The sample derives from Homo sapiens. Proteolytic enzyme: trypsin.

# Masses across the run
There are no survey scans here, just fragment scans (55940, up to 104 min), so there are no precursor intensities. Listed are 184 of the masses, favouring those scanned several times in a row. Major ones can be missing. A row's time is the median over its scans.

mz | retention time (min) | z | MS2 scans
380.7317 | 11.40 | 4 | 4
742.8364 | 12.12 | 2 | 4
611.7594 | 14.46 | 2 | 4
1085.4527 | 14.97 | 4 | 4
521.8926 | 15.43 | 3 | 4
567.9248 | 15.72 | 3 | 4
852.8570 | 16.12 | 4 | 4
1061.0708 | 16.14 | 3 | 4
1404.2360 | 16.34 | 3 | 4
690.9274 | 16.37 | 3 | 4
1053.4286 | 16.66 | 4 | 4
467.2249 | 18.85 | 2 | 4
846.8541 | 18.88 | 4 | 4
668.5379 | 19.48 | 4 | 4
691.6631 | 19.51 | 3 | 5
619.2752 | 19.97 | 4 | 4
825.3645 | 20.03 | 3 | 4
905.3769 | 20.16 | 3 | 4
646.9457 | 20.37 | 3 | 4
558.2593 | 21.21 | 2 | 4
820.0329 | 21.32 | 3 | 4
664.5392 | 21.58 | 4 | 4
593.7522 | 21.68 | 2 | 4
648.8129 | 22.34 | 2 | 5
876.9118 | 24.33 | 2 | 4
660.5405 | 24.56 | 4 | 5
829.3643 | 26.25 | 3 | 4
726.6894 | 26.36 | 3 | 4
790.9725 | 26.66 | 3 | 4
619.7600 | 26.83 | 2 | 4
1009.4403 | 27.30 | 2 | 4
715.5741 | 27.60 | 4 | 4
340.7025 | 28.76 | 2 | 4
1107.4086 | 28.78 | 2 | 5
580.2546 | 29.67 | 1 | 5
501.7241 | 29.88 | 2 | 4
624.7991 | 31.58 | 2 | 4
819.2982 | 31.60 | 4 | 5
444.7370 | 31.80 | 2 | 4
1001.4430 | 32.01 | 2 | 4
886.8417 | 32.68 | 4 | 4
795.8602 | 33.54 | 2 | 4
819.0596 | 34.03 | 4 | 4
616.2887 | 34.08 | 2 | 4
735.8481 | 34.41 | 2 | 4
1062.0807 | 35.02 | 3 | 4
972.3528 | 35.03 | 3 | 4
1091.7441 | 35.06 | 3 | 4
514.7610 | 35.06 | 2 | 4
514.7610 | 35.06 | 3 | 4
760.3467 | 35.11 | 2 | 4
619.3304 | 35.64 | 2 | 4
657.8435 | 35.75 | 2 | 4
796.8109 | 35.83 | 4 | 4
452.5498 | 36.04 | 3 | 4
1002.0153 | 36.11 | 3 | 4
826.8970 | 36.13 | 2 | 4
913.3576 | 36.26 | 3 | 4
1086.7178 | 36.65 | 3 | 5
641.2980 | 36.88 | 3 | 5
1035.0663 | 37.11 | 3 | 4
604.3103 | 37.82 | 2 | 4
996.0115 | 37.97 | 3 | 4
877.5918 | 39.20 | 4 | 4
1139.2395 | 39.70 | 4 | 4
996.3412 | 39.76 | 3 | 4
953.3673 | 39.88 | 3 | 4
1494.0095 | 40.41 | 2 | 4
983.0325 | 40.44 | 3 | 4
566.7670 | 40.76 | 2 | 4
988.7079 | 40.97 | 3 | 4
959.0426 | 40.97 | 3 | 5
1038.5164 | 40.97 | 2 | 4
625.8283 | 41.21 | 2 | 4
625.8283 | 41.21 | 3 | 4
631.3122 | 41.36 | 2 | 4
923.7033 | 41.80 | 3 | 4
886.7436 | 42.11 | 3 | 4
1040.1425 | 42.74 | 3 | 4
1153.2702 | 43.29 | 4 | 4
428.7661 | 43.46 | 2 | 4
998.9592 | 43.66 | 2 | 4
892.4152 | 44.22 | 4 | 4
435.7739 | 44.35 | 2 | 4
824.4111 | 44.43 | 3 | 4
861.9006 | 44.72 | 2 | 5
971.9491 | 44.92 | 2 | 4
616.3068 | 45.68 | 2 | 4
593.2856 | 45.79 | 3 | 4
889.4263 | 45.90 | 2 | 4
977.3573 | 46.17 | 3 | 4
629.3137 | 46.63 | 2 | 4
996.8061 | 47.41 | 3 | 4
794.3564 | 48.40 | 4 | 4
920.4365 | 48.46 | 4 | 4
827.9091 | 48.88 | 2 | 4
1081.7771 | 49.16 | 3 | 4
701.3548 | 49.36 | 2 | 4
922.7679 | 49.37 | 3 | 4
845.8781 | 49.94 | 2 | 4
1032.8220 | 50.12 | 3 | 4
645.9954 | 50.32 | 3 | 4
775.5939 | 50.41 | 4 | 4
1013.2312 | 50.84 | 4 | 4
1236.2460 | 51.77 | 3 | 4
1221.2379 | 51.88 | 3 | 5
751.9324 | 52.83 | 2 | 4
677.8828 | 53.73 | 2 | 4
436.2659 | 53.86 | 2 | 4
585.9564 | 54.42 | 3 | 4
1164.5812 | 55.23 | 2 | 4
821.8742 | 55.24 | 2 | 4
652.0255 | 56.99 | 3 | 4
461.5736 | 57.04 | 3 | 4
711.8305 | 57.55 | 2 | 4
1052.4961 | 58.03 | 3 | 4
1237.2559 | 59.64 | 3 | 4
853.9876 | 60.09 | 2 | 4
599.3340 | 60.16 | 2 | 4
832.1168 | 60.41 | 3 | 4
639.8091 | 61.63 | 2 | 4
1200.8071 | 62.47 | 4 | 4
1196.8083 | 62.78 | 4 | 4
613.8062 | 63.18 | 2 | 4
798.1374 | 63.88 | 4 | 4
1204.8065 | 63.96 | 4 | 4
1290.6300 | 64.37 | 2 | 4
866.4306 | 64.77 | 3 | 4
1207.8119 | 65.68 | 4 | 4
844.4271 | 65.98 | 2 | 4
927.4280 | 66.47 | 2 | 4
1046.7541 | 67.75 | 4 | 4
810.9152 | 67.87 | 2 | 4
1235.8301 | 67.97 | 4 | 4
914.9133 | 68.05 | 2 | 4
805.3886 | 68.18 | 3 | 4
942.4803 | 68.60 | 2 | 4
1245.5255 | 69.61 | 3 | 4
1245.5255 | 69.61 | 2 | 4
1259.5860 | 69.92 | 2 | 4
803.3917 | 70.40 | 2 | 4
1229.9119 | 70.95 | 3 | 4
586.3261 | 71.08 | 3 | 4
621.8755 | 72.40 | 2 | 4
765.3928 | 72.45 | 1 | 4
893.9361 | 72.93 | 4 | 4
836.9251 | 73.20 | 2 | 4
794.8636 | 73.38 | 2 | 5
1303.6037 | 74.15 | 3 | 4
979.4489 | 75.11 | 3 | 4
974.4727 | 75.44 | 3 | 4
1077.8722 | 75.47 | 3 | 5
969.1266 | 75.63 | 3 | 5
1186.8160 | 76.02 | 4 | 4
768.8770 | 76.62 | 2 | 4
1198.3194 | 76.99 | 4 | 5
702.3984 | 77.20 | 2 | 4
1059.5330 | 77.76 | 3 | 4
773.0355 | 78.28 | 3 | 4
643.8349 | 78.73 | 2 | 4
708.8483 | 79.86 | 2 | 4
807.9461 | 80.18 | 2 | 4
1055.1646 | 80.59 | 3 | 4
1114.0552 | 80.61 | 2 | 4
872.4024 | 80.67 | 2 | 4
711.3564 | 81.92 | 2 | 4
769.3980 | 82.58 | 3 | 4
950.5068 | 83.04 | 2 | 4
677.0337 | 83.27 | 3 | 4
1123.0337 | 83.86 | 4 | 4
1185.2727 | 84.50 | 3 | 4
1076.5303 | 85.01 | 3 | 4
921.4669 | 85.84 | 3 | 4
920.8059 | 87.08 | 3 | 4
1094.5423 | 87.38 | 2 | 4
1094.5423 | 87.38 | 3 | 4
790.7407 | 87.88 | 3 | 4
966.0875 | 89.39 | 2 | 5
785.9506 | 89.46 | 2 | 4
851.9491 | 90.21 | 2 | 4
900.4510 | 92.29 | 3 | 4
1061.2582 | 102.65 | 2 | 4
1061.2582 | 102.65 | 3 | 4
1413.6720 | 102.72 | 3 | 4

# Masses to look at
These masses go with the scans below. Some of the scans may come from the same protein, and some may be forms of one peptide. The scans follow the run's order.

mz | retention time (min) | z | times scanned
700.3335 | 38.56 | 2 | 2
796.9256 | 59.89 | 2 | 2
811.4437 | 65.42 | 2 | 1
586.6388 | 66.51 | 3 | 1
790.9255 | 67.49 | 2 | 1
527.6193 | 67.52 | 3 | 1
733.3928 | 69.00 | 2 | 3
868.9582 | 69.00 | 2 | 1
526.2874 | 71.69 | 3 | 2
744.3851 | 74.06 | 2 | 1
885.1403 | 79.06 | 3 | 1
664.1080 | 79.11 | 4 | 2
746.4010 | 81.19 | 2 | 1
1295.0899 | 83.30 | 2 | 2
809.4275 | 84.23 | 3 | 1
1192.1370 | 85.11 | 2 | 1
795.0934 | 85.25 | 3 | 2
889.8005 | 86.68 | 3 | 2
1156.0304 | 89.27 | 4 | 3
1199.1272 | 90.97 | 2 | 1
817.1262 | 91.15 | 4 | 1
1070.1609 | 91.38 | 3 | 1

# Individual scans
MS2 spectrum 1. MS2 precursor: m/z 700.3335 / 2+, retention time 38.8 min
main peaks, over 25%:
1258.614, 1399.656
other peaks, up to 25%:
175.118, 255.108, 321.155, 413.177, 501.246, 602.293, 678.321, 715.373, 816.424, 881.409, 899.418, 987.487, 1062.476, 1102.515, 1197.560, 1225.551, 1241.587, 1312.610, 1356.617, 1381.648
Peptide call: [Delta:H(2)C(2)]-DRDGNTLTYYR (probable, 85%); or another sequence or form (unlikely, 15%)
Assigned peaks: y1 (175.118), y3 (501.246), y4 (602.293), y5 (715.373), y6 (816.424), y8 (987.487), y9 (1102.515), y10 (1258.614), b3 (413.177), b8 (899.418), b9 (1062.476), b10 (1225.551), y2-NH3 (321.155), y10-NH3 (1241.587), b8-H2O (881.409), parent (1399.656)

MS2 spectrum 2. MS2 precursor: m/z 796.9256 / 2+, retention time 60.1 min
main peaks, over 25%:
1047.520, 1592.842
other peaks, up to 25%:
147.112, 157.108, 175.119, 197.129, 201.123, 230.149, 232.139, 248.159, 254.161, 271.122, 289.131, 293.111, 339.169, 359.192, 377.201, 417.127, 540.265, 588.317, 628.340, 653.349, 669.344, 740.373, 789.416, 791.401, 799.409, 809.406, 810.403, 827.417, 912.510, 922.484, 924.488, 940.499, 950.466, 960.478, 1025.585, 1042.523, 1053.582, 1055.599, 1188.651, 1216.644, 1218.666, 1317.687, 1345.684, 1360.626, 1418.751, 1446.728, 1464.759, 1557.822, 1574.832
Peptide call: RPW[Oxidation]NVASLIYETK (possible, 55%); or RP[Oxidation]WNVASLIYETK (unlikely, 20%); or another sequence or form (unlikely, 25%)
The doubt is over which residue is modified.
Assigned peaks under the best match: y1 (147.112), y2 (248.159), y3 (377.201), y4 (540.265), y5 (653.349), y8 (924.488), b2 (254.161), b5 (669.344), b6 (740.373), b7 (827.417), b8 (940.499), b9 (1053.582), b10 (1216.644), b11 (1345.684), b12 (1446.728), y2-H2O (230.149), y3-H2O (359.192), b7-H2O (809.406), b8-H2O (922.484), a9 (1025.585), a10 (1188.651), a11 (1317.687), parent (1592.842)

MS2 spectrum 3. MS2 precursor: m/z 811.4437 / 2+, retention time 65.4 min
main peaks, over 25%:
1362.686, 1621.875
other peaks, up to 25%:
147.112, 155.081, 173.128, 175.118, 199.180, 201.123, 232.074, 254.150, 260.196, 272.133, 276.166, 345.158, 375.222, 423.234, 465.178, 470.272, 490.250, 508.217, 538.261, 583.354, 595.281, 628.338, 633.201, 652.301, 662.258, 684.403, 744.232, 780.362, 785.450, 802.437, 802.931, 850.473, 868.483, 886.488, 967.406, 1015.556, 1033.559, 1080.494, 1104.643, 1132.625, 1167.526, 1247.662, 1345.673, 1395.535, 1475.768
Peptide call: RDVVLTTTFVDDIK (confident, 99%)
Assigned peaks: y1 (147.112), y2 (260.196), y3 (375.222), y4 (490.250), b2 (272.133), b4 (470.272), b5 (583.354), b6 (684.403), b7 (785.450), b8 (886.488), b9 (1033.559), b10 (1132.625), b11 (1247.662), b12 (1362.686), b13 (1475.768), b8-H2O (868.483), b9-H2O (1015.556), b12-NH3 (1345.673), a10 (1104.643), parent-H2O++ (802.437), parent-NH3++ (802.931), parent (1621.875)

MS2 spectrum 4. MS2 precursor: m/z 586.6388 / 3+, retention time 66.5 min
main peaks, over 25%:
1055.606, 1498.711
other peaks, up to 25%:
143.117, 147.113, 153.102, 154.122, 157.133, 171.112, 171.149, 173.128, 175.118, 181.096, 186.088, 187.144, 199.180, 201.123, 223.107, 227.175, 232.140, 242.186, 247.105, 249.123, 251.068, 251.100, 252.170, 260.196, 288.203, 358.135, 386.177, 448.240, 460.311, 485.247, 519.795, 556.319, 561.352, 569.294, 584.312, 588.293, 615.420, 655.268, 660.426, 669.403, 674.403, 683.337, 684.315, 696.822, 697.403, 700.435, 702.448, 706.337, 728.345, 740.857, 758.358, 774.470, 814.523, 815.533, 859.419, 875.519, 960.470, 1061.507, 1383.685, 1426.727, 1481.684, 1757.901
Against scan 3, the neutral mass is about 136.02 Da heavier. Recurring here: scan 3's y1 and y2. Moved by the same mass: scan 3's b11 to 1383.685 (b12 here), b12 to 1498.711 (b13 here).
Peptide call: NRDVVLTTTFVDDIK + a sodium ion in place of a proton (+21.982 Da) (site open) (probable, 90%)
Assigned peaks: y1 (147.113), y2 (260.196), y6 (758.358), y7 (859.419), y8 (960.470), y9 (1061.507), b3 (386.177), b4 (485.247), b5 (584.312), b6 (697.403), b12 (1383.685), b13 (1498.711), y2-H2O (242.186), b12-H2O++ (683.337), b13-NH3 (1481.684), b13-H2O++ (740.857), a5 (556.319), a6 (669.403), parent (1757.901), internal TF (249.123)

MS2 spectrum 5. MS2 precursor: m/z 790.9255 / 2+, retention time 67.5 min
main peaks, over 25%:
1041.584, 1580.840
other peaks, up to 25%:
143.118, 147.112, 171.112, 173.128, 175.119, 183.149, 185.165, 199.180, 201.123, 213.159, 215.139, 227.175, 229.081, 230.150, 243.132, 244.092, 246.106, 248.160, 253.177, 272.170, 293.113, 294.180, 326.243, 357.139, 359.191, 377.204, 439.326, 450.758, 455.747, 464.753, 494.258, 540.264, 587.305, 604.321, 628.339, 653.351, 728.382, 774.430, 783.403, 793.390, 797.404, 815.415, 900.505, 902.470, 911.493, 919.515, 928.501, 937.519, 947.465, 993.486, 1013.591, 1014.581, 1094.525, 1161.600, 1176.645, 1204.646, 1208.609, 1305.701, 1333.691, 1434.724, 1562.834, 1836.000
Peptide call: RPW[Trp->Kynurenin]NVASLIYETK (probable, 85%); or another sequence or form (unlikely, 15%)
Assigned peaks: y1 (147.112), y2 (248.160), y3 (377.204), y4 (540.264), y5 (653.351), b6 (728.382), b7 (815.415), b8 (928.501), b8++ (464.753), b9 (1041.584), b10 (1204.646), b11 (1333.691), b12 (1434.724), y2-H2O (230.150), y3-H2O (359.191), b7-H2O (797.404), b8-H2O++ (455.747), a8 (900.505), a9 (1013.591), a10 (1176.645), a11 (1305.701), parent (1580.840)

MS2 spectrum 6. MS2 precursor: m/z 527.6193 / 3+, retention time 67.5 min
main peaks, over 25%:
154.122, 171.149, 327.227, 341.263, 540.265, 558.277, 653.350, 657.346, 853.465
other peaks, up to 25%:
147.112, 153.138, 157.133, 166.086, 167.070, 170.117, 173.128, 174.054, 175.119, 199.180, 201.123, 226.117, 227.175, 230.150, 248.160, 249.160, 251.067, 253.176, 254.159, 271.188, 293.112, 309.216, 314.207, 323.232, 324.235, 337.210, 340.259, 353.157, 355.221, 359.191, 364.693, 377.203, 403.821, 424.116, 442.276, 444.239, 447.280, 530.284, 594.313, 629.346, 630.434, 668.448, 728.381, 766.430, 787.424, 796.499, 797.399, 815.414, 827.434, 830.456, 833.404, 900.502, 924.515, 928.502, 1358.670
The same neutral mass as scan 5, at another charge and at about the same time. Shared peaks include that scan's b6, b7, b8, y1, y2, y3, y4 and y5.
Peptide call: RPW[Trp->Kynurenin]NVASLIYETK (probable, 90%)
Assigned peaks: y1 (147.112), y2 (248.160), y3 (377.203), y4 (540.265), y5 (653.350), y6 (766.430), y7 (853.465), b2 (254.159), b3 (444.239), b4 (558.277), b5 (657.346), b6 (728.381), b6++ (364.693), b7 (815.414), b8 (928.502), y2-H2O (230.150), y3-H2O (359.191), b7-H2O (797.399), b10-NH3++ (594.313), a4 (530.284), a5 (629.346), a7 (787.424), a8 (900.502), internal SL-CO (173.128), internal LI-CO (199.180), internal SL (201.123), internal LI (227.175), internal YE (293.112), internal SLI (314.207)

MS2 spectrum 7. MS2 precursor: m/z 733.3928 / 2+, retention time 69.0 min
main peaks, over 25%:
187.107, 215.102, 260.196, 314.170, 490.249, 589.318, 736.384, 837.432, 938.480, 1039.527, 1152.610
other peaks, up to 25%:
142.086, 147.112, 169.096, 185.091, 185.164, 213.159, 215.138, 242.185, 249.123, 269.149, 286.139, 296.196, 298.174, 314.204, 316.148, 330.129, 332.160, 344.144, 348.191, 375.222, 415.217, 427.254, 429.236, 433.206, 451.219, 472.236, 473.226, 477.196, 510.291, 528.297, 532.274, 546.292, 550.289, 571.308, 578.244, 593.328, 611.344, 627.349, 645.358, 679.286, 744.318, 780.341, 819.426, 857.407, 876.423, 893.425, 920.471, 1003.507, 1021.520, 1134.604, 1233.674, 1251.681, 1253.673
Relative to scan 3, this peptide measures about 156.10 Da lighter. Recurring here: scan 3's y1, y2, y3 and y4. Shifted by that mass: scan 3's b4 to 314.170 (b3 here), b5 to 427.254 (b4 here), b6 to 528.297 (b5 here).
Peptide call: DVVLTTTFVDDIK (confident, 99%)
Assigned peaks: y1 (147.112), y2 (260.196), y3 (375.222), y4 (490.249), y5 (589.318), y6 (736.384), y7 (837.432), y8 (938.480), y9 (1039.527), y10 (1152.610), y11 (1251.681), b2 (215.102), b3 (314.170), b4 (427.254), b5 (528.297), y2-H2O (242.185), y4-H2O (472.236), y4-NH3 (473.226), y5-H2O (571.308), y7-H2O (819.426), y8-H2O (920.471), y9-H2O (1021.520), y10-H2O (1134.604), y11-H2O (1233.674), b5-H2O (510.291), b6-H2O (611.344), a2 (187.107), internal VL-CO (185.164), internal VL (213.159), internal LT (215.138), internal TF (249.123), internal VLT-H2O (296.196), internal VLT (314.204), internal VDD (330.129), internal DDI (344.144), internal TFV (348.191), internal TTTF (451.219), internal FVDD (477.196)

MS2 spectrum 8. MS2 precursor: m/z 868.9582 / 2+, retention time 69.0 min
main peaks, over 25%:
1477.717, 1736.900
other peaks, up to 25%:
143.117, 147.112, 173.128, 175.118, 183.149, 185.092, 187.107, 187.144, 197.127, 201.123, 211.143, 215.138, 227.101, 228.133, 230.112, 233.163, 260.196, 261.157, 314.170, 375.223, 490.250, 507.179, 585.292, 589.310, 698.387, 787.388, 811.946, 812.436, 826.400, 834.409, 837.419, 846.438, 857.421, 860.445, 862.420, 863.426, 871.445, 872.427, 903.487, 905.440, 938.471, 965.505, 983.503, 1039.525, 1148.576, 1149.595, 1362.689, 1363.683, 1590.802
Against scan 4, the neutral mass is about 20.99 Da lighter. Shared peaks include scan 4's y1 and y2. Moved by the same mass: that scan's b12 to 1362.689, b13 to 1477.717.
Peptide call: N[Deamidated]RDVVLTTTFVDDIK (probable, 95%)
Assigned peaks: y1 (147.112), y2 (260.196), y3 (375.223), y4 (490.250), y5 (589.310), y7 (837.419), y8 (938.471), y9 (1039.525), b5 (585.292), b6 (698.387), b10 (1148.576), b12 (1362.689), b13 (1477.717), b14 (1590.802), b9-H2O (983.503), b14-NH3++ (787.388), parent-NH3++ (860.445), parent (1736.900), internal DVV (314.170), b12 isotope (1363.683)

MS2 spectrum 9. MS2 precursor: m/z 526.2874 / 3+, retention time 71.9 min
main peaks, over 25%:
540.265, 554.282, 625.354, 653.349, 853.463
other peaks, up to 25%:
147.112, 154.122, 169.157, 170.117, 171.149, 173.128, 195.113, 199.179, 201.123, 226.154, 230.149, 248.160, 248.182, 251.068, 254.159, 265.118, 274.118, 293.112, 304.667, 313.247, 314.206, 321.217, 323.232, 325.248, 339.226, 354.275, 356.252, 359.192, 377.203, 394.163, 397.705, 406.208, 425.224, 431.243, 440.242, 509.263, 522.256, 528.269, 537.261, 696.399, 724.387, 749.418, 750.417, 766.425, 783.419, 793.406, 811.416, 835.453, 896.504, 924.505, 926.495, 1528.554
Relative to scan 6, this peptide measures about 4.00 Da lighter. The peaks in common include that scan's b2, y1, y2, y3, y4, y6 and y7. Shifted by that mass: that scan's b3 to 440.242, b4 to 554.282, b5 to 653.349, b6 to 724.387, b7 to 811.416.
Peptide call: RPWNVASLIYETK (confident, 99%)
Assigned peaks: y1 (147.112), y2 (248.160), y3 (377.203), y4 (540.265), y6 (766.425), y7 (853.463), b2 (254.159), b3 (440.242), b4 (554.282), b5 (653.349), b6 (724.387), b7 (811.416), b7++ (406.208), b8 (924.505), y2-H2O (230.149), y3-H2O (359.192), y4-H2O (522.256), y7-H2O (835.453), b4-NH3 (537.261), b7-H2O (793.406), b7-NH3++ (397.705), a5 (625.354), a7 (783.419), a8 (896.504), internal SL-CO (173.128), internal SL (201.123), internal YE-CO (265.118), internal YE (293.112), internal SLI (314.206)

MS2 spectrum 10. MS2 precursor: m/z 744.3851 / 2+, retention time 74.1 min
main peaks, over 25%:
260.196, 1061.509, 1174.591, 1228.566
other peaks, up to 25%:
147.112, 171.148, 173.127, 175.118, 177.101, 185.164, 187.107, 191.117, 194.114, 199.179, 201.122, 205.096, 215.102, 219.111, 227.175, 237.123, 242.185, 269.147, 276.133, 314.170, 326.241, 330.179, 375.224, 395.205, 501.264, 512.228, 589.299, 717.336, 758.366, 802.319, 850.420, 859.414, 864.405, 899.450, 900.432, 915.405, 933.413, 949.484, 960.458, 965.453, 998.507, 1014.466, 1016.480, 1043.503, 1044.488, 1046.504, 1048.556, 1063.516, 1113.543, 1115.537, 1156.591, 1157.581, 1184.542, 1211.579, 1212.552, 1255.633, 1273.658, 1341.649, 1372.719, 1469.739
Compared with scan 7, the neutral mass is about 21.98 Da heavier. The peaks in common include that scan's b2, b3, y1, y2 and y3. Moved by the same mass: that scan's y4 to 512.228, y6 to 758.366, y7 to 859.414, y8 to 960.458, y9 to 1061.509.
Peptide call: DVVLTTTFVDDIK with a sodium ion in place of a proton (+21.982 Da); the site is not settled (probable, 90%)
Assigned peaks: y1 (147.112), y2 (260.196), y3 (375.224), y4 (512.228), y6 (758.366), y7 (859.414), y8 (960.458), y9 (1061.509), y10 (1174.591), y11 (1273.658), y12 (1372.719), b2 (215.102), b3 (314.170), b10 (1113.543), b11 (1228.566), b12 (1341.649), y2-H2O (242.185), y9-H2O (1043.503), y9-NH3 (1044.488), y10-H2O (1156.591), a2 (187.107)

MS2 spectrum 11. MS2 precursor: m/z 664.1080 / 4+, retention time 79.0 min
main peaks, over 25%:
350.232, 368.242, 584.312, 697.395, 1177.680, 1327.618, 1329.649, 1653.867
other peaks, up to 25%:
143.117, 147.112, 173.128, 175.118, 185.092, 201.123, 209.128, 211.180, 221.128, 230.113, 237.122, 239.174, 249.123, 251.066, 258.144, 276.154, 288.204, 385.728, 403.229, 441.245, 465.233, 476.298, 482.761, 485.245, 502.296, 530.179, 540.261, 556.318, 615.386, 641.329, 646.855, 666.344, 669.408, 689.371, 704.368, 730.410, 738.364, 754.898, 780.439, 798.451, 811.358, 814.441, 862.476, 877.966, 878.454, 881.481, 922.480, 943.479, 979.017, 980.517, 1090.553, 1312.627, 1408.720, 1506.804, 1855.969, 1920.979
Relative to scan 4, this peptide measures about 895.51 Da heavier. Shared peaks include scan 4's b4, b5, b6 and y1. Shifted by that mass: scan 4's y6 to 1653.867 (y14 here), y8 to 1855.969 (y16 here).
Peptide call: NRDVVLTTTFVDDIK[Methyl]ALPTTYEK (likely, 75%); or NRDVVLTTTFVDD[Methyl]IKALPTTYEK (unlikely, 10%); or another sequence or form (unlikely, 15%)
The doubt is over which residue is modified.
Assigned peaks under the best match: y1 (147.112), y2 (276.154), y4 (540.261), y6 (738.364), y8 (922.480), y10 (1177.680), y11++ (646.855), y12++ (704.368), y13 (1506.804), y14 (1653.867), y15++ (877.966), y16 (1855.969), y17++ (979.017), b4 (485.245), b5 (584.312), b6 (697.395), b7 (798.451), y2-H2O (258.144), b7-H2O (780.439), b8-H2O (881.481), b8-H2O++ (441.245), a5 (556.318)

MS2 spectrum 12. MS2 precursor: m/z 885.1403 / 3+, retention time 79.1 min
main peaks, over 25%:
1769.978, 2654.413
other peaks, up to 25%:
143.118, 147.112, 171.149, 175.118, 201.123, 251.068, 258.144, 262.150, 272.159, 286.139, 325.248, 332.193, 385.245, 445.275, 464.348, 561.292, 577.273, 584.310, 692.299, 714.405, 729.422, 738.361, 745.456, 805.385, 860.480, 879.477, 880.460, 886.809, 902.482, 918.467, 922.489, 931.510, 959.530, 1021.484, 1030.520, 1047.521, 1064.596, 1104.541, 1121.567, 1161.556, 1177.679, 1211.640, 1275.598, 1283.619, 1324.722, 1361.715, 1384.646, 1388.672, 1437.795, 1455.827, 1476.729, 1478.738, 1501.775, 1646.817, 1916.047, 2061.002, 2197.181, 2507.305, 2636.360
Peptide call: NRDVVLTTTFVDDIK[Methyl]ALPTTYEK (possible, 40%); or another sequence or form (possible, 60%)
Assigned peaks: y1 (147.112), y6 (738.361), y8 (922.489), y9 (1064.596), y10 (1177.679), b5 (584.310), b12 (1361.715), b13 (1476.729), b17 (1916.047), b22 (2507.305), y2-H2O (258.144), b20-H2O (2197.181), parent-NH3+++ (879.477)

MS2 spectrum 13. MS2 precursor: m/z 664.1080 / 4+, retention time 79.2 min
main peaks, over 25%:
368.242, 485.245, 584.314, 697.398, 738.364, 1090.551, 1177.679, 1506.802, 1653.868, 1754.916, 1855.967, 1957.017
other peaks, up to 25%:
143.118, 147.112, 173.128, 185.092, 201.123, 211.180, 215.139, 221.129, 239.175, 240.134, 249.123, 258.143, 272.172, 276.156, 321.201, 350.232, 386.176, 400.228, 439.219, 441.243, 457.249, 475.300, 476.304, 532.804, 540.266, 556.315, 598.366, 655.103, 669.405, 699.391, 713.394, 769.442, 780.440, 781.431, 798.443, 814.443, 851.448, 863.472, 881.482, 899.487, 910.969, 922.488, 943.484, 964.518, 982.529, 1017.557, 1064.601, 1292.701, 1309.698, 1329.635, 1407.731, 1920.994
Relative to scan 4, the neutral mass is about 895.51 Da heavier. Recurring here: scan 4's b3, b4, b5, b6 and y1. Shifted by that mass: that scan's y6 to 1653.868 (y14 here), y7 to 1754.916 (y15 here), y8 to 1855.967 (y16 here), y9 to 1957.017 (y17 here).
Peptide call: NRDVVLTTTFVDDIK[Methyl]ALPTTYEK (probable, 90%)
Assigned peaks: y1 (147.112), y2 (276.156), y3 (439.219), y4 (540.266), y6 (738.364), y7 (851.448), y8 (922.488), y9 (1064.601), y9++ (532.804), y10 (1177.679), y11 (1292.701), y12 (1407.731), y13 (1506.802), y14 (1653.868), y15 (1754.916), y16 (1855.967), y17 (1957.017), b3 (386.176), b4 (485.245), b5 (584.314), b6 (697.398), b7 (798.443), b8 (899.487), y2-H2O (258.143), b7-H2O (780.440), b8-H2O (881.482), b8-H2O++ (441.243), b9-H2O (982.529), a4 (457.249), a5 (556.315), a6 (669.405), internal LT (215.139), internal TF-CO (221.129), internal TF (249.123)

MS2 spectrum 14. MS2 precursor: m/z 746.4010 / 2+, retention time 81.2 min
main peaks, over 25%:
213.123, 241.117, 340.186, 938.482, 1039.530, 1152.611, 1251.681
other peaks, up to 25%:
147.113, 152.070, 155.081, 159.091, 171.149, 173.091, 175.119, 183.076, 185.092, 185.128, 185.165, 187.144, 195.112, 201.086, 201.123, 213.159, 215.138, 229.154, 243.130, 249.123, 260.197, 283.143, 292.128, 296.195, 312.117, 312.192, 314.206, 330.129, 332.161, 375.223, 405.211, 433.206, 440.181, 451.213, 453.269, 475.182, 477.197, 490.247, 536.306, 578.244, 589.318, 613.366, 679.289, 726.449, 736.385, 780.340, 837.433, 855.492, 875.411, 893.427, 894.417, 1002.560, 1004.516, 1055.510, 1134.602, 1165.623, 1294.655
Relative to scan 7, the neutral mass is about 26.02 Da heavier. Shared peaks include that scan's y4, y5, y6, y7, y8, y9, y10 and y11. Moved by the same mass: scan 7's b2 to 241.117, b3 to 340.186, b4 to 453.269.
Peptide call: [Delta:H(2)C(2)]-DVVLTTTFVDDIK (probable, 85%); or another sequence or form (unlikely, 15%)
Assigned peaks: y1 (147.113), y2 (260.197), y3 (375.223), y4 (490.247), y5 (589.318), y6 (736.385), y7 (837.433), y8 (938.482), y9 (1039.530), y10 (1152.611), y11 (1251.681), b2 (241.117), b3 (340.186), b4 (453.269), y10-H2O (1134.602), b5-H2O (536.306), a2 (213.123), a3 (312.192), internal VL-CO (185.165), internal LT-CO (187.144), internal VL (213.159), internal LT (215.138), internal TF (249.123), internal VLT-H2O (296.195), internal VLT (314.206), internal VDD (330.129), internal FVDD (477.197)

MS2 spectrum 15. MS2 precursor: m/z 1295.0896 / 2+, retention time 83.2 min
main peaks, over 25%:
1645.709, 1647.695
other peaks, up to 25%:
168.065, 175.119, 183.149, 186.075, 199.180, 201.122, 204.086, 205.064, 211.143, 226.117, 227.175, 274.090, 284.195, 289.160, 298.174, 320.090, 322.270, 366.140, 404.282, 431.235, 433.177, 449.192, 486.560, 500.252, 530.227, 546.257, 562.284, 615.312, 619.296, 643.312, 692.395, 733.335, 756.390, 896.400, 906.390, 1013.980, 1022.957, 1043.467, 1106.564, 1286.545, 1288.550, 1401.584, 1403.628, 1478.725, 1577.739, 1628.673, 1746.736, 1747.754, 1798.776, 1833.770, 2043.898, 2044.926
Peptide call: ILGM[Oxidation]DPLSTPFDNEFYNGLC[Carbamidomethyl]NR (confident, 99%)
Assigned peaks: y1 (175.119), y2 (289.160), y3 (449.192), y4 (562.284), y5 (619.296), y6 (733.335), y7 (896.400), y8 (1043.467), y10 (1286.545), y11 (1401.584), y13 (1645.709), y14 (1746.736), y15 (1833.770), y17 (2043.898), b2 (227.175), b3 (284.195), b4 (431.235), b5 (546.257), b6 (643.312), b7 (756.390), y13-NH3 (1628.673), b7-CH4SO (692.395), a2 (199.180), a6 (615.312), internal PL-CO (183.149), internal LS (201.122), internal GM[Oxidation] (205.064), internal PL (211.143), internal PLS (298.174), internal GM[Oxidation]D (320.090), internal LGM[Oxidation]D (433.177), y14 isotope (1747.754)

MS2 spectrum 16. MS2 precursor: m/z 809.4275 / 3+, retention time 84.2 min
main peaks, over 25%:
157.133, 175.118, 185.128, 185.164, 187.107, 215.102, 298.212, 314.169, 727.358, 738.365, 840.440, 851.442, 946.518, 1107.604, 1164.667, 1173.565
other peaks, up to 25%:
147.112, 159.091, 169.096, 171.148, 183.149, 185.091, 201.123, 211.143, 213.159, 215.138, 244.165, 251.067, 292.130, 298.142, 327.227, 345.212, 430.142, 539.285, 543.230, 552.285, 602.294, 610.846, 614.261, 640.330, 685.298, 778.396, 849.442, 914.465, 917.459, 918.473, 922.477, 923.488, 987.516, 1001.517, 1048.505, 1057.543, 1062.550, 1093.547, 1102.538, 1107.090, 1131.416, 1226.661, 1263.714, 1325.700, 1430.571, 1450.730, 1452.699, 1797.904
Against scan 7, the neutral mass is about 960.49 Da heavier. The peaks in common include scan 7's b2, b3 and y1. Shifted by that mass: scan 7's y4 to 1450.730 (y12 here), y7 to 1797.904 (y15 here).
Peptide call: DVVLTTTFVDDIK[Carbamidomethyl]ALPTTYEK (probable, 90%)
Assigned peaks: y1 (147.112), y6 (738.365), y7 (851.442), y8 (922.477), y9 (1107.604), y10++ (610.846), y12 (1450.730), y15 (1797.904), b2 (215.102), b3 (314.169), y14-NH3++ (840.440), a2 (187.107)

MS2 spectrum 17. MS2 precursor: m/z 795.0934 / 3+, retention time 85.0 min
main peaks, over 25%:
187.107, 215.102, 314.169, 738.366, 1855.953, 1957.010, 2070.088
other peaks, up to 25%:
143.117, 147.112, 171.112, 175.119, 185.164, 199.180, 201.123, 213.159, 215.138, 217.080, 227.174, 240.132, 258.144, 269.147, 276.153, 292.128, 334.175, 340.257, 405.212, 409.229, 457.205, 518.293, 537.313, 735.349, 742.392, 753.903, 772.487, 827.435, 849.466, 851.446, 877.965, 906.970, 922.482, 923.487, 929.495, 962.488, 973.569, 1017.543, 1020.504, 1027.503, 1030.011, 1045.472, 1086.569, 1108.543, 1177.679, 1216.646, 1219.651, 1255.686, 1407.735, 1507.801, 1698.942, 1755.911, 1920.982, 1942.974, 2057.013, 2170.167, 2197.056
Relative to scan 16, the neutral mass is about 43.00 Da lighter. The peaks in common include scan 16's b2, b3, y1, y6, y7 and y8. Shifted by that mass: that scan's y12 to 1407.735.
Peptide call: DVVLTTTFVDDIK[Methyl]ALPTTYEK (probable, 85%); or another sequence or form (unlikely, 15%)
Assigned peaks: y1 (147.112), y2 (276.153), y6 (738.366), y7 (851.446), y8 (922.482), y10 (1177.679), y12 (1407.735), y13++ (753.903), y14++ (827.435), y15++ (877.965), y16 (1855.953), y17 (1957.010), y18 (2070.088), b2 (215.102), b3 (314.169), y2-H2O (258.144), a2 (187.107), internal VL-CO (185.164), internal VL (213.159), internal LT (215.138)

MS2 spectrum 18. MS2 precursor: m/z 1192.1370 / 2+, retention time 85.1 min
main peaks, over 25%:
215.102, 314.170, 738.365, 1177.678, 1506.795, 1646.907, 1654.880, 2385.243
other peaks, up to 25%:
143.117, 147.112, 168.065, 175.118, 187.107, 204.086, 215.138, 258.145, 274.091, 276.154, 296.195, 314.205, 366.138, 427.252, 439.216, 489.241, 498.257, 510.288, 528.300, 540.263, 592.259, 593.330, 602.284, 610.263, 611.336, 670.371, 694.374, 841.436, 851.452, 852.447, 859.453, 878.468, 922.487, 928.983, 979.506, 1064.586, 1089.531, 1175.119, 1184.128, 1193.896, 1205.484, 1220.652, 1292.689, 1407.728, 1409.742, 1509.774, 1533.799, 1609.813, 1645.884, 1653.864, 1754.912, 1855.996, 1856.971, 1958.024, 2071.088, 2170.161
The same neutral mass as scan 17, in a different charge state and at about the same time. Recurring here: scan 17's b3, y1, y2, y6, y7, y8, y10 and y12.
Peptide call: DVVLTTTFVDDIK[Methyl]ALPTTYEK (probable, 90%)
Assigned peaks: y1 (147.112), y2 (276.154), y3 (439.216), y4 (540.263), y6 (738.365), y7 (851.452), y8 (922.487), y9 (1064.586), y10 (1177.678), y12 (1407.728), y13 (1506.795), y14 (1653.864), y15 (1754.912), b2 (215.102), b3 (314.170), b4 (427.252), b5 (528.300), b15 (1645.884), y2-H2O (258.145), b5-H2O (510.288), b6-H2O (611.336), b8-H2O (859.453), a2 (187.107), internal LT (215.138), internal VLT-H2O (296.195), internal VLT (314.205), internal PTTYE (592.259)

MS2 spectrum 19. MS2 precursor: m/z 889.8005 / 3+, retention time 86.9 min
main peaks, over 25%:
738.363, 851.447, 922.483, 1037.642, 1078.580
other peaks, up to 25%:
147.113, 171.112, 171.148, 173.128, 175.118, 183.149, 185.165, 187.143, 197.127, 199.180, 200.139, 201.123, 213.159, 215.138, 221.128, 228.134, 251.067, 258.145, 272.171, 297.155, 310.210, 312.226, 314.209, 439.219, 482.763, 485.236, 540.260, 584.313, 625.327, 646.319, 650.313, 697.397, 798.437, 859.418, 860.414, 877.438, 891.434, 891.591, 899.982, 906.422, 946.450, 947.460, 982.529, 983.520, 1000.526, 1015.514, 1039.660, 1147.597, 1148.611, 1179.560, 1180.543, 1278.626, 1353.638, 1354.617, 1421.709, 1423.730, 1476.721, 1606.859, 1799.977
Against scan 13, the neutral mass is about 13.98 Da heavier. Recurring here: that scan's b6, b7, y1, y3, y4, y6, y7 and y8. Shifted by that mass: scan 13's y9 to 1078.580, y12 to 1421.709.
Peptide call: NRDVVLTTTFVDDIK[Formyl]ALPTTYEK (probable, 90%)
Assigned peaks: y1 (147.113), y3 (439.219), y4 (540.260), y6 (738.363), y7 (851.447), y8 (922.483), y9 (1078.580), y12 (1421.709), b5 (584.313), b6 (697.397), b7 (798.437), b9 (1000.526), b10 (1147.597), b13 (1476.721), y2-H2O (258.145), b9-H2O (982.529), b9-NH3 (983.520), b16-H2O++ (899.982), internal VL-CO (185.165), internal LT-CO (187.143), internal LT-H2O (197.127), internal K[Formyl]A-CO (200.139), internal VL (213.159), internal LT (215.138), internal K[Formyl]A (228.134), internal VVL (312.226)

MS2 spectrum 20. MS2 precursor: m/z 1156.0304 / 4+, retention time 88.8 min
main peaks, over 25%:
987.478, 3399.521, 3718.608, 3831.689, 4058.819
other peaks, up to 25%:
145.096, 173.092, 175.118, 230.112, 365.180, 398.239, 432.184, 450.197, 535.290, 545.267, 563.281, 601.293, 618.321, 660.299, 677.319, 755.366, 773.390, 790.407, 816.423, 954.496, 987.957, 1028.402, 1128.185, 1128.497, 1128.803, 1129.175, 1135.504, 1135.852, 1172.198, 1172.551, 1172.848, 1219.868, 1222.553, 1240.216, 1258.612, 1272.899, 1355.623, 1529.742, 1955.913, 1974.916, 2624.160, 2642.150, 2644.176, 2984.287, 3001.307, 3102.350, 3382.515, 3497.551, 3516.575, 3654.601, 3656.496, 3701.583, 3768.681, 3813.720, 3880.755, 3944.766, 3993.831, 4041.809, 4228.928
Against scan 1, this peptide measures about 3221.44 Da heavier. The peaks in common include that scan's y1, y6, y8 and y10.
Peptide call: TAGYGINILGM[Oxidation]DPLSTPFDNEFYNGLC[Carbamidomethyl]N[Deamidated]RDRDGNTLTYYR (likely, 65%); or TAGYGINILGMDP[Oxidation]LSTPFDNEFYNGLC[Carbamidomethyl]N[Deamidated]RDRDGNTLTYYR (unlikely, 10%); or TAGYGINILGM[Oxidation]DPLSTPFDNEFYN[Deamidated]GLC[Carbamidomethyl]NRDRDGNTLTYYR (unlikely, 5%); or another sequence or form (unlikely, 20%)
The doubt is over which residue is modified.
Assigned peaks under the best match: y1 (175.118), y6 (816.423), y8 (987.478), y10 (1258.612), y12 (1529.742), y16 (1974.916), y16++ (987.957), y21 (2642.150), y24 (3001.307), y25 (3102.350), y28 (3399.521), y29+++ (1172.198), y31 (3718.608), y31+++ (1240.216), y32 (3831.689), y33 (3944.766), y34 (4058.819), y36 (4228.928), b2 (173.092), b3 (230.112), b5 (450.197), b6 (563.281), b7 (677.319), b8 (790.407), y11-H2O (1355.623), y21-H2O (2624.160), y24-NH3 (2984.287), y28-NH3 (3382.515), y29-NH3 (3497.551), y31-CH4SO (3654.601), y31-NH3 (3701.583), y33-CH4SO (3880.755), y34-NH3 (4041.809), b5-H2O (432.184), b6-H2O (545.267), b7-NH3 (660.299), a2 (145.096), a6 (535.290), internal GINI (398.239)

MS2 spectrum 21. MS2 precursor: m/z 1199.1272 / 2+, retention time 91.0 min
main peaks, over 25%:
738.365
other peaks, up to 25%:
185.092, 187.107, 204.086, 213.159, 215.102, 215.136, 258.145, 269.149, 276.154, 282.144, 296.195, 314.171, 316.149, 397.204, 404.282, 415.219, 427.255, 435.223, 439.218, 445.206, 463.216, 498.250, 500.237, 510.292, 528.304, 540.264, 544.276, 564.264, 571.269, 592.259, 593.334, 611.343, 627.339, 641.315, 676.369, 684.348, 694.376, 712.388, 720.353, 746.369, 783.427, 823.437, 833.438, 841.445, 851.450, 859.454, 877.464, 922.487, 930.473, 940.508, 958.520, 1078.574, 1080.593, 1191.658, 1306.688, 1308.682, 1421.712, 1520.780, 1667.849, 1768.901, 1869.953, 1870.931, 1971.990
Against scan 16, the neutral mass is about 29.02 Da lighter. Recurring here: that scan's b2, b3, y6, y7 and y8. Moved by the same mass: that scan's y9 to 1078.574, y12 to 1421.712, y15 to 1768.901.
Peptide call: DVVLTTTFVDDIK[Formyl]ALPTTYEK (probable, 90%)
Assigned peaks: y2 (276.154), y3 (439.218), y4 (540.264), y5 (641.315), y6 (738.365), y7 (851.450), y8 (922.487), y9 (1078.574), y10 (1191.658), y11 (1306.688), y12 (1421.712), y13 (1520.780), y14 (1667.849), y15 (1768.901), y16 (1869.953), b2 (215.102), b3 (314.171), b4 (427.255), b5 (528.304), b8 (877.464), y2-H2O (258.145), y6-H2O (720.353), y7-H2O (833.438), b5-H2O (510.292), b6-H2O (611.343), b7-H2O (712.388), b8-H2O (859.454), b9-H2O (958.520), a2 (187.107), internal VL (213.159), internal TFVD (463.216), internal DDIK[Formyl] (500.237), internal PTTYE (592.259)

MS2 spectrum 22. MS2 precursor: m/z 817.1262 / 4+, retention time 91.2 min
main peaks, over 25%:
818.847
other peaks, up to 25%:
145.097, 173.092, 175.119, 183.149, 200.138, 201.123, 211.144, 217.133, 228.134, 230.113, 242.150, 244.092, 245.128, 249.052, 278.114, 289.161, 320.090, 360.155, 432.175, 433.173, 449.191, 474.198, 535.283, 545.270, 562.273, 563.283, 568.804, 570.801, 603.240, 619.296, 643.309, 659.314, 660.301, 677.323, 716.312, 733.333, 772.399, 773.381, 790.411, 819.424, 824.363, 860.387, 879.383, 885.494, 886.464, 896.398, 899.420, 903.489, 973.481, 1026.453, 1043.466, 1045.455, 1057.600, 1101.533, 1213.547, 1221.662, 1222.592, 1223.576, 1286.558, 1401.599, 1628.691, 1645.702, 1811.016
Against scan 15, the neutral mass is about 676.31 Da heavier. Recurring here: scan 15's y4, y5, y6, y7, y8, y10, y11 and y13. Shifted by that mass: scan 15's b2 to 903.489 (b9 here), b5 to 1222.592 (b12 here).
Peptide call: TAGYGINILGM[Oxidation]DPLSTPFDNEFYNGLC[Carbamidomethyl]NR (confident, 99%)
Assigned peaks: y1 (175.119), y2 (289.161), y3 (449.191), y4 (562.273), y5 (619.296), y6 (733.333), y7 (896.398), y8 (1043.466), y10 (1286.558), y11 (1401.599), y13 (1645.702), b2 (173.092), b3 (230.113), b6 (563.283), b7 (677.323), b8 (790.411), b9 (903.489), b12 (1222.592), y6-NH3 (716.312), y7-NH3 (879.383), y8-NH3 (1026.453), y13-NH3 (1628.691), b6-H2O (545.270), b7-H2O (659.314), b7-NH3 (660.301), b8-H2O (772.399), b8-NH3 (773.381), b9-H2O (885.494), b9-NH3 (886.464), a2 (145.097), a6 (535.283), internal PL-CO (183.149), internal IN-CO (200.138), internal LS (201.123), internal PL (211.144), internal PF-CO (217.133), internal IN (228.134), internal NE (244.092), internal PF (245.128), internal YN (278.114), internal GM[Oxidation]D (320.090), internal PFD (360.155), internal LGM[Oxidation]D (433.173), internal PFDN (474.198), internal PFDNE (603.240)

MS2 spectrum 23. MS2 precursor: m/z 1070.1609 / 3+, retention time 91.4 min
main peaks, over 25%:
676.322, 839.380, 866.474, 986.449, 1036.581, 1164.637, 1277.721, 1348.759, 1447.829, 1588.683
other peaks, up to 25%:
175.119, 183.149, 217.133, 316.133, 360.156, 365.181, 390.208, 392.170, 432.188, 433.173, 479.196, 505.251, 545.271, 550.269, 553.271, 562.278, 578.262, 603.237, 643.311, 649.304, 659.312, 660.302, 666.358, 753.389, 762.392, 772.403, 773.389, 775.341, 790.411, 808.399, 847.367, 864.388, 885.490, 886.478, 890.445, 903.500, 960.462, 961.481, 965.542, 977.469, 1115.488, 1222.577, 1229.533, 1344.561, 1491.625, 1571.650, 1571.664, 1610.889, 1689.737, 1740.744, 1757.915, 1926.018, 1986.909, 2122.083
Compared with scan 22, this peptide measures about 57.01 Da lighter. Recurring here: that scan's b8, b9, b12 and y1. Moved by the same mass: that scan's y3 to 392.170, y4 to 505.251, y5 to 562.278, y6 to 676.322, y7 to 839.380.
Peptide call: TAGYGINILGM[Oxidation]DPLSTPFDNEFYNGLCNR (confident, 98%)
Assigned peaks: y1 (175.119), y3 (392.170), y4 (505.251), y5 (562.278), y6 (676.322), y7 (839.380), y8 (986.449), y9 (1115.488), y10 (1229.533), y11 (1344.561), y12 (1491.625), y13 (1588.683), y14 (1689.737), y17 (1986.909), b8 (790.411), b9 (903.500), b12 (1222.577), y13-NH3 (1571.664), b5-H2O (432.188), b6-H2O (545.271), b7-H2O (659.312), b7-NH3 (660.302), b8-H2O (772.403), b8-NH3 (773.389), b9-H2O (885.490), b9-NH3 (886.478), internal PFD (360.156), internal LGM[Oxidation]D (433.173), internal PFDNE (603.237)

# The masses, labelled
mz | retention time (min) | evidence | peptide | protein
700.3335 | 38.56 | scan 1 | [Delta:H(2)C(2)]-DRDGNTLTYYR | C9
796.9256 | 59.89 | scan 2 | RPW[Oxidation]NVASLIYETK (uncertain) | C9, if the peptide is right
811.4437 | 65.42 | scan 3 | RDVVLTTTFVDDIK | C9
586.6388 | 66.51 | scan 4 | NRDVVLTTTFVDDIK and a sodium ion in place of a proton (+21.982 Da), position not fixed by the fragments | C9
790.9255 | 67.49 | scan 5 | RPW[Trp->Kynurenin]NVASLIYETK | C9
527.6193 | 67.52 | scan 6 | RPW[Trp->Kynurenin]NVASLIYETK | C9
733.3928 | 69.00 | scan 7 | DVVLTTTFVDDIK | C9
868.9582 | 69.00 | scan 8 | N[Deamidated]RDVVLTTTFVDDIK | C9
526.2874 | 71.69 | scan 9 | RPWNVASLIYETK | C9
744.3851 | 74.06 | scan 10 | DVVLTTTFVDDIK with a sodium ion in place of a proton (+21.982 Da); the site is not settled | C9
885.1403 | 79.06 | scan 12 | NRDVVLTTTFVDDIK[Methyl]ALPTTYEK (only a guess) | C9, if the peptide is right
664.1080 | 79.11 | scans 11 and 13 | NRDVVLTTTFVDDIK[Methyl]ALPTTYEK | C9
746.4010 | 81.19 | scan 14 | [Delta:H(2)C(2)]-DVVLTTTFVDDIK | C9
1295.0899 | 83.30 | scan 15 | ILGM[Oxidation]DPLSTPFDNEFYNGLC[Carbamidomethyl]NR | C9
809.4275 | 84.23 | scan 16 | DVVLTTTFVDDIK[Carbamidomethyl]ALPTTYEK | C9
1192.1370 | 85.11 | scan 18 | DVVLTTTFVDDIK[Methyl]ALPTTYEK | C9
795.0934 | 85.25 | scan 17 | DVVLTTTFVDDIK[Methyl]ALPTTYEK | C9
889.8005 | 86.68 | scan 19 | NRDVVLTTTFVDDIK[Formyl]ALPTTYEK | C9
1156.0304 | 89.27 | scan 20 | TAGYGINILGM[Oxidation]DPLSTPFDNEFYNGLC[Carbamidomethyl]N[Deamidated]RDRDGNTLTYYR (uncertain) | C9, if the peptide is right
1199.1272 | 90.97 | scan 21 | DVVLTTTFVDDIK[Formyl]ALPTTYEK | C9
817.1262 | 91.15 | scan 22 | TAGYGINILGM[Oxidation]DPLSTPFDNEFYNGLC[Carbamidomethyl]NR | C9
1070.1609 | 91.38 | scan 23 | TAGYGINILGM[Oxidation]DPLSTPFDNEFYNGLCNR | C9

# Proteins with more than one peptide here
- Scans 1, 3, 4, 5, 6, 7, 8, 9, 10, 11, 13, 14, 15, 16, 17, 18, 19, 21, 22 and 23: 9 peptides of Complement component C9 (C9, P02748). These scans cover residues 155-207 and 310-332 of its 559 residues. Scans 2, 12 and 20 may belong here too.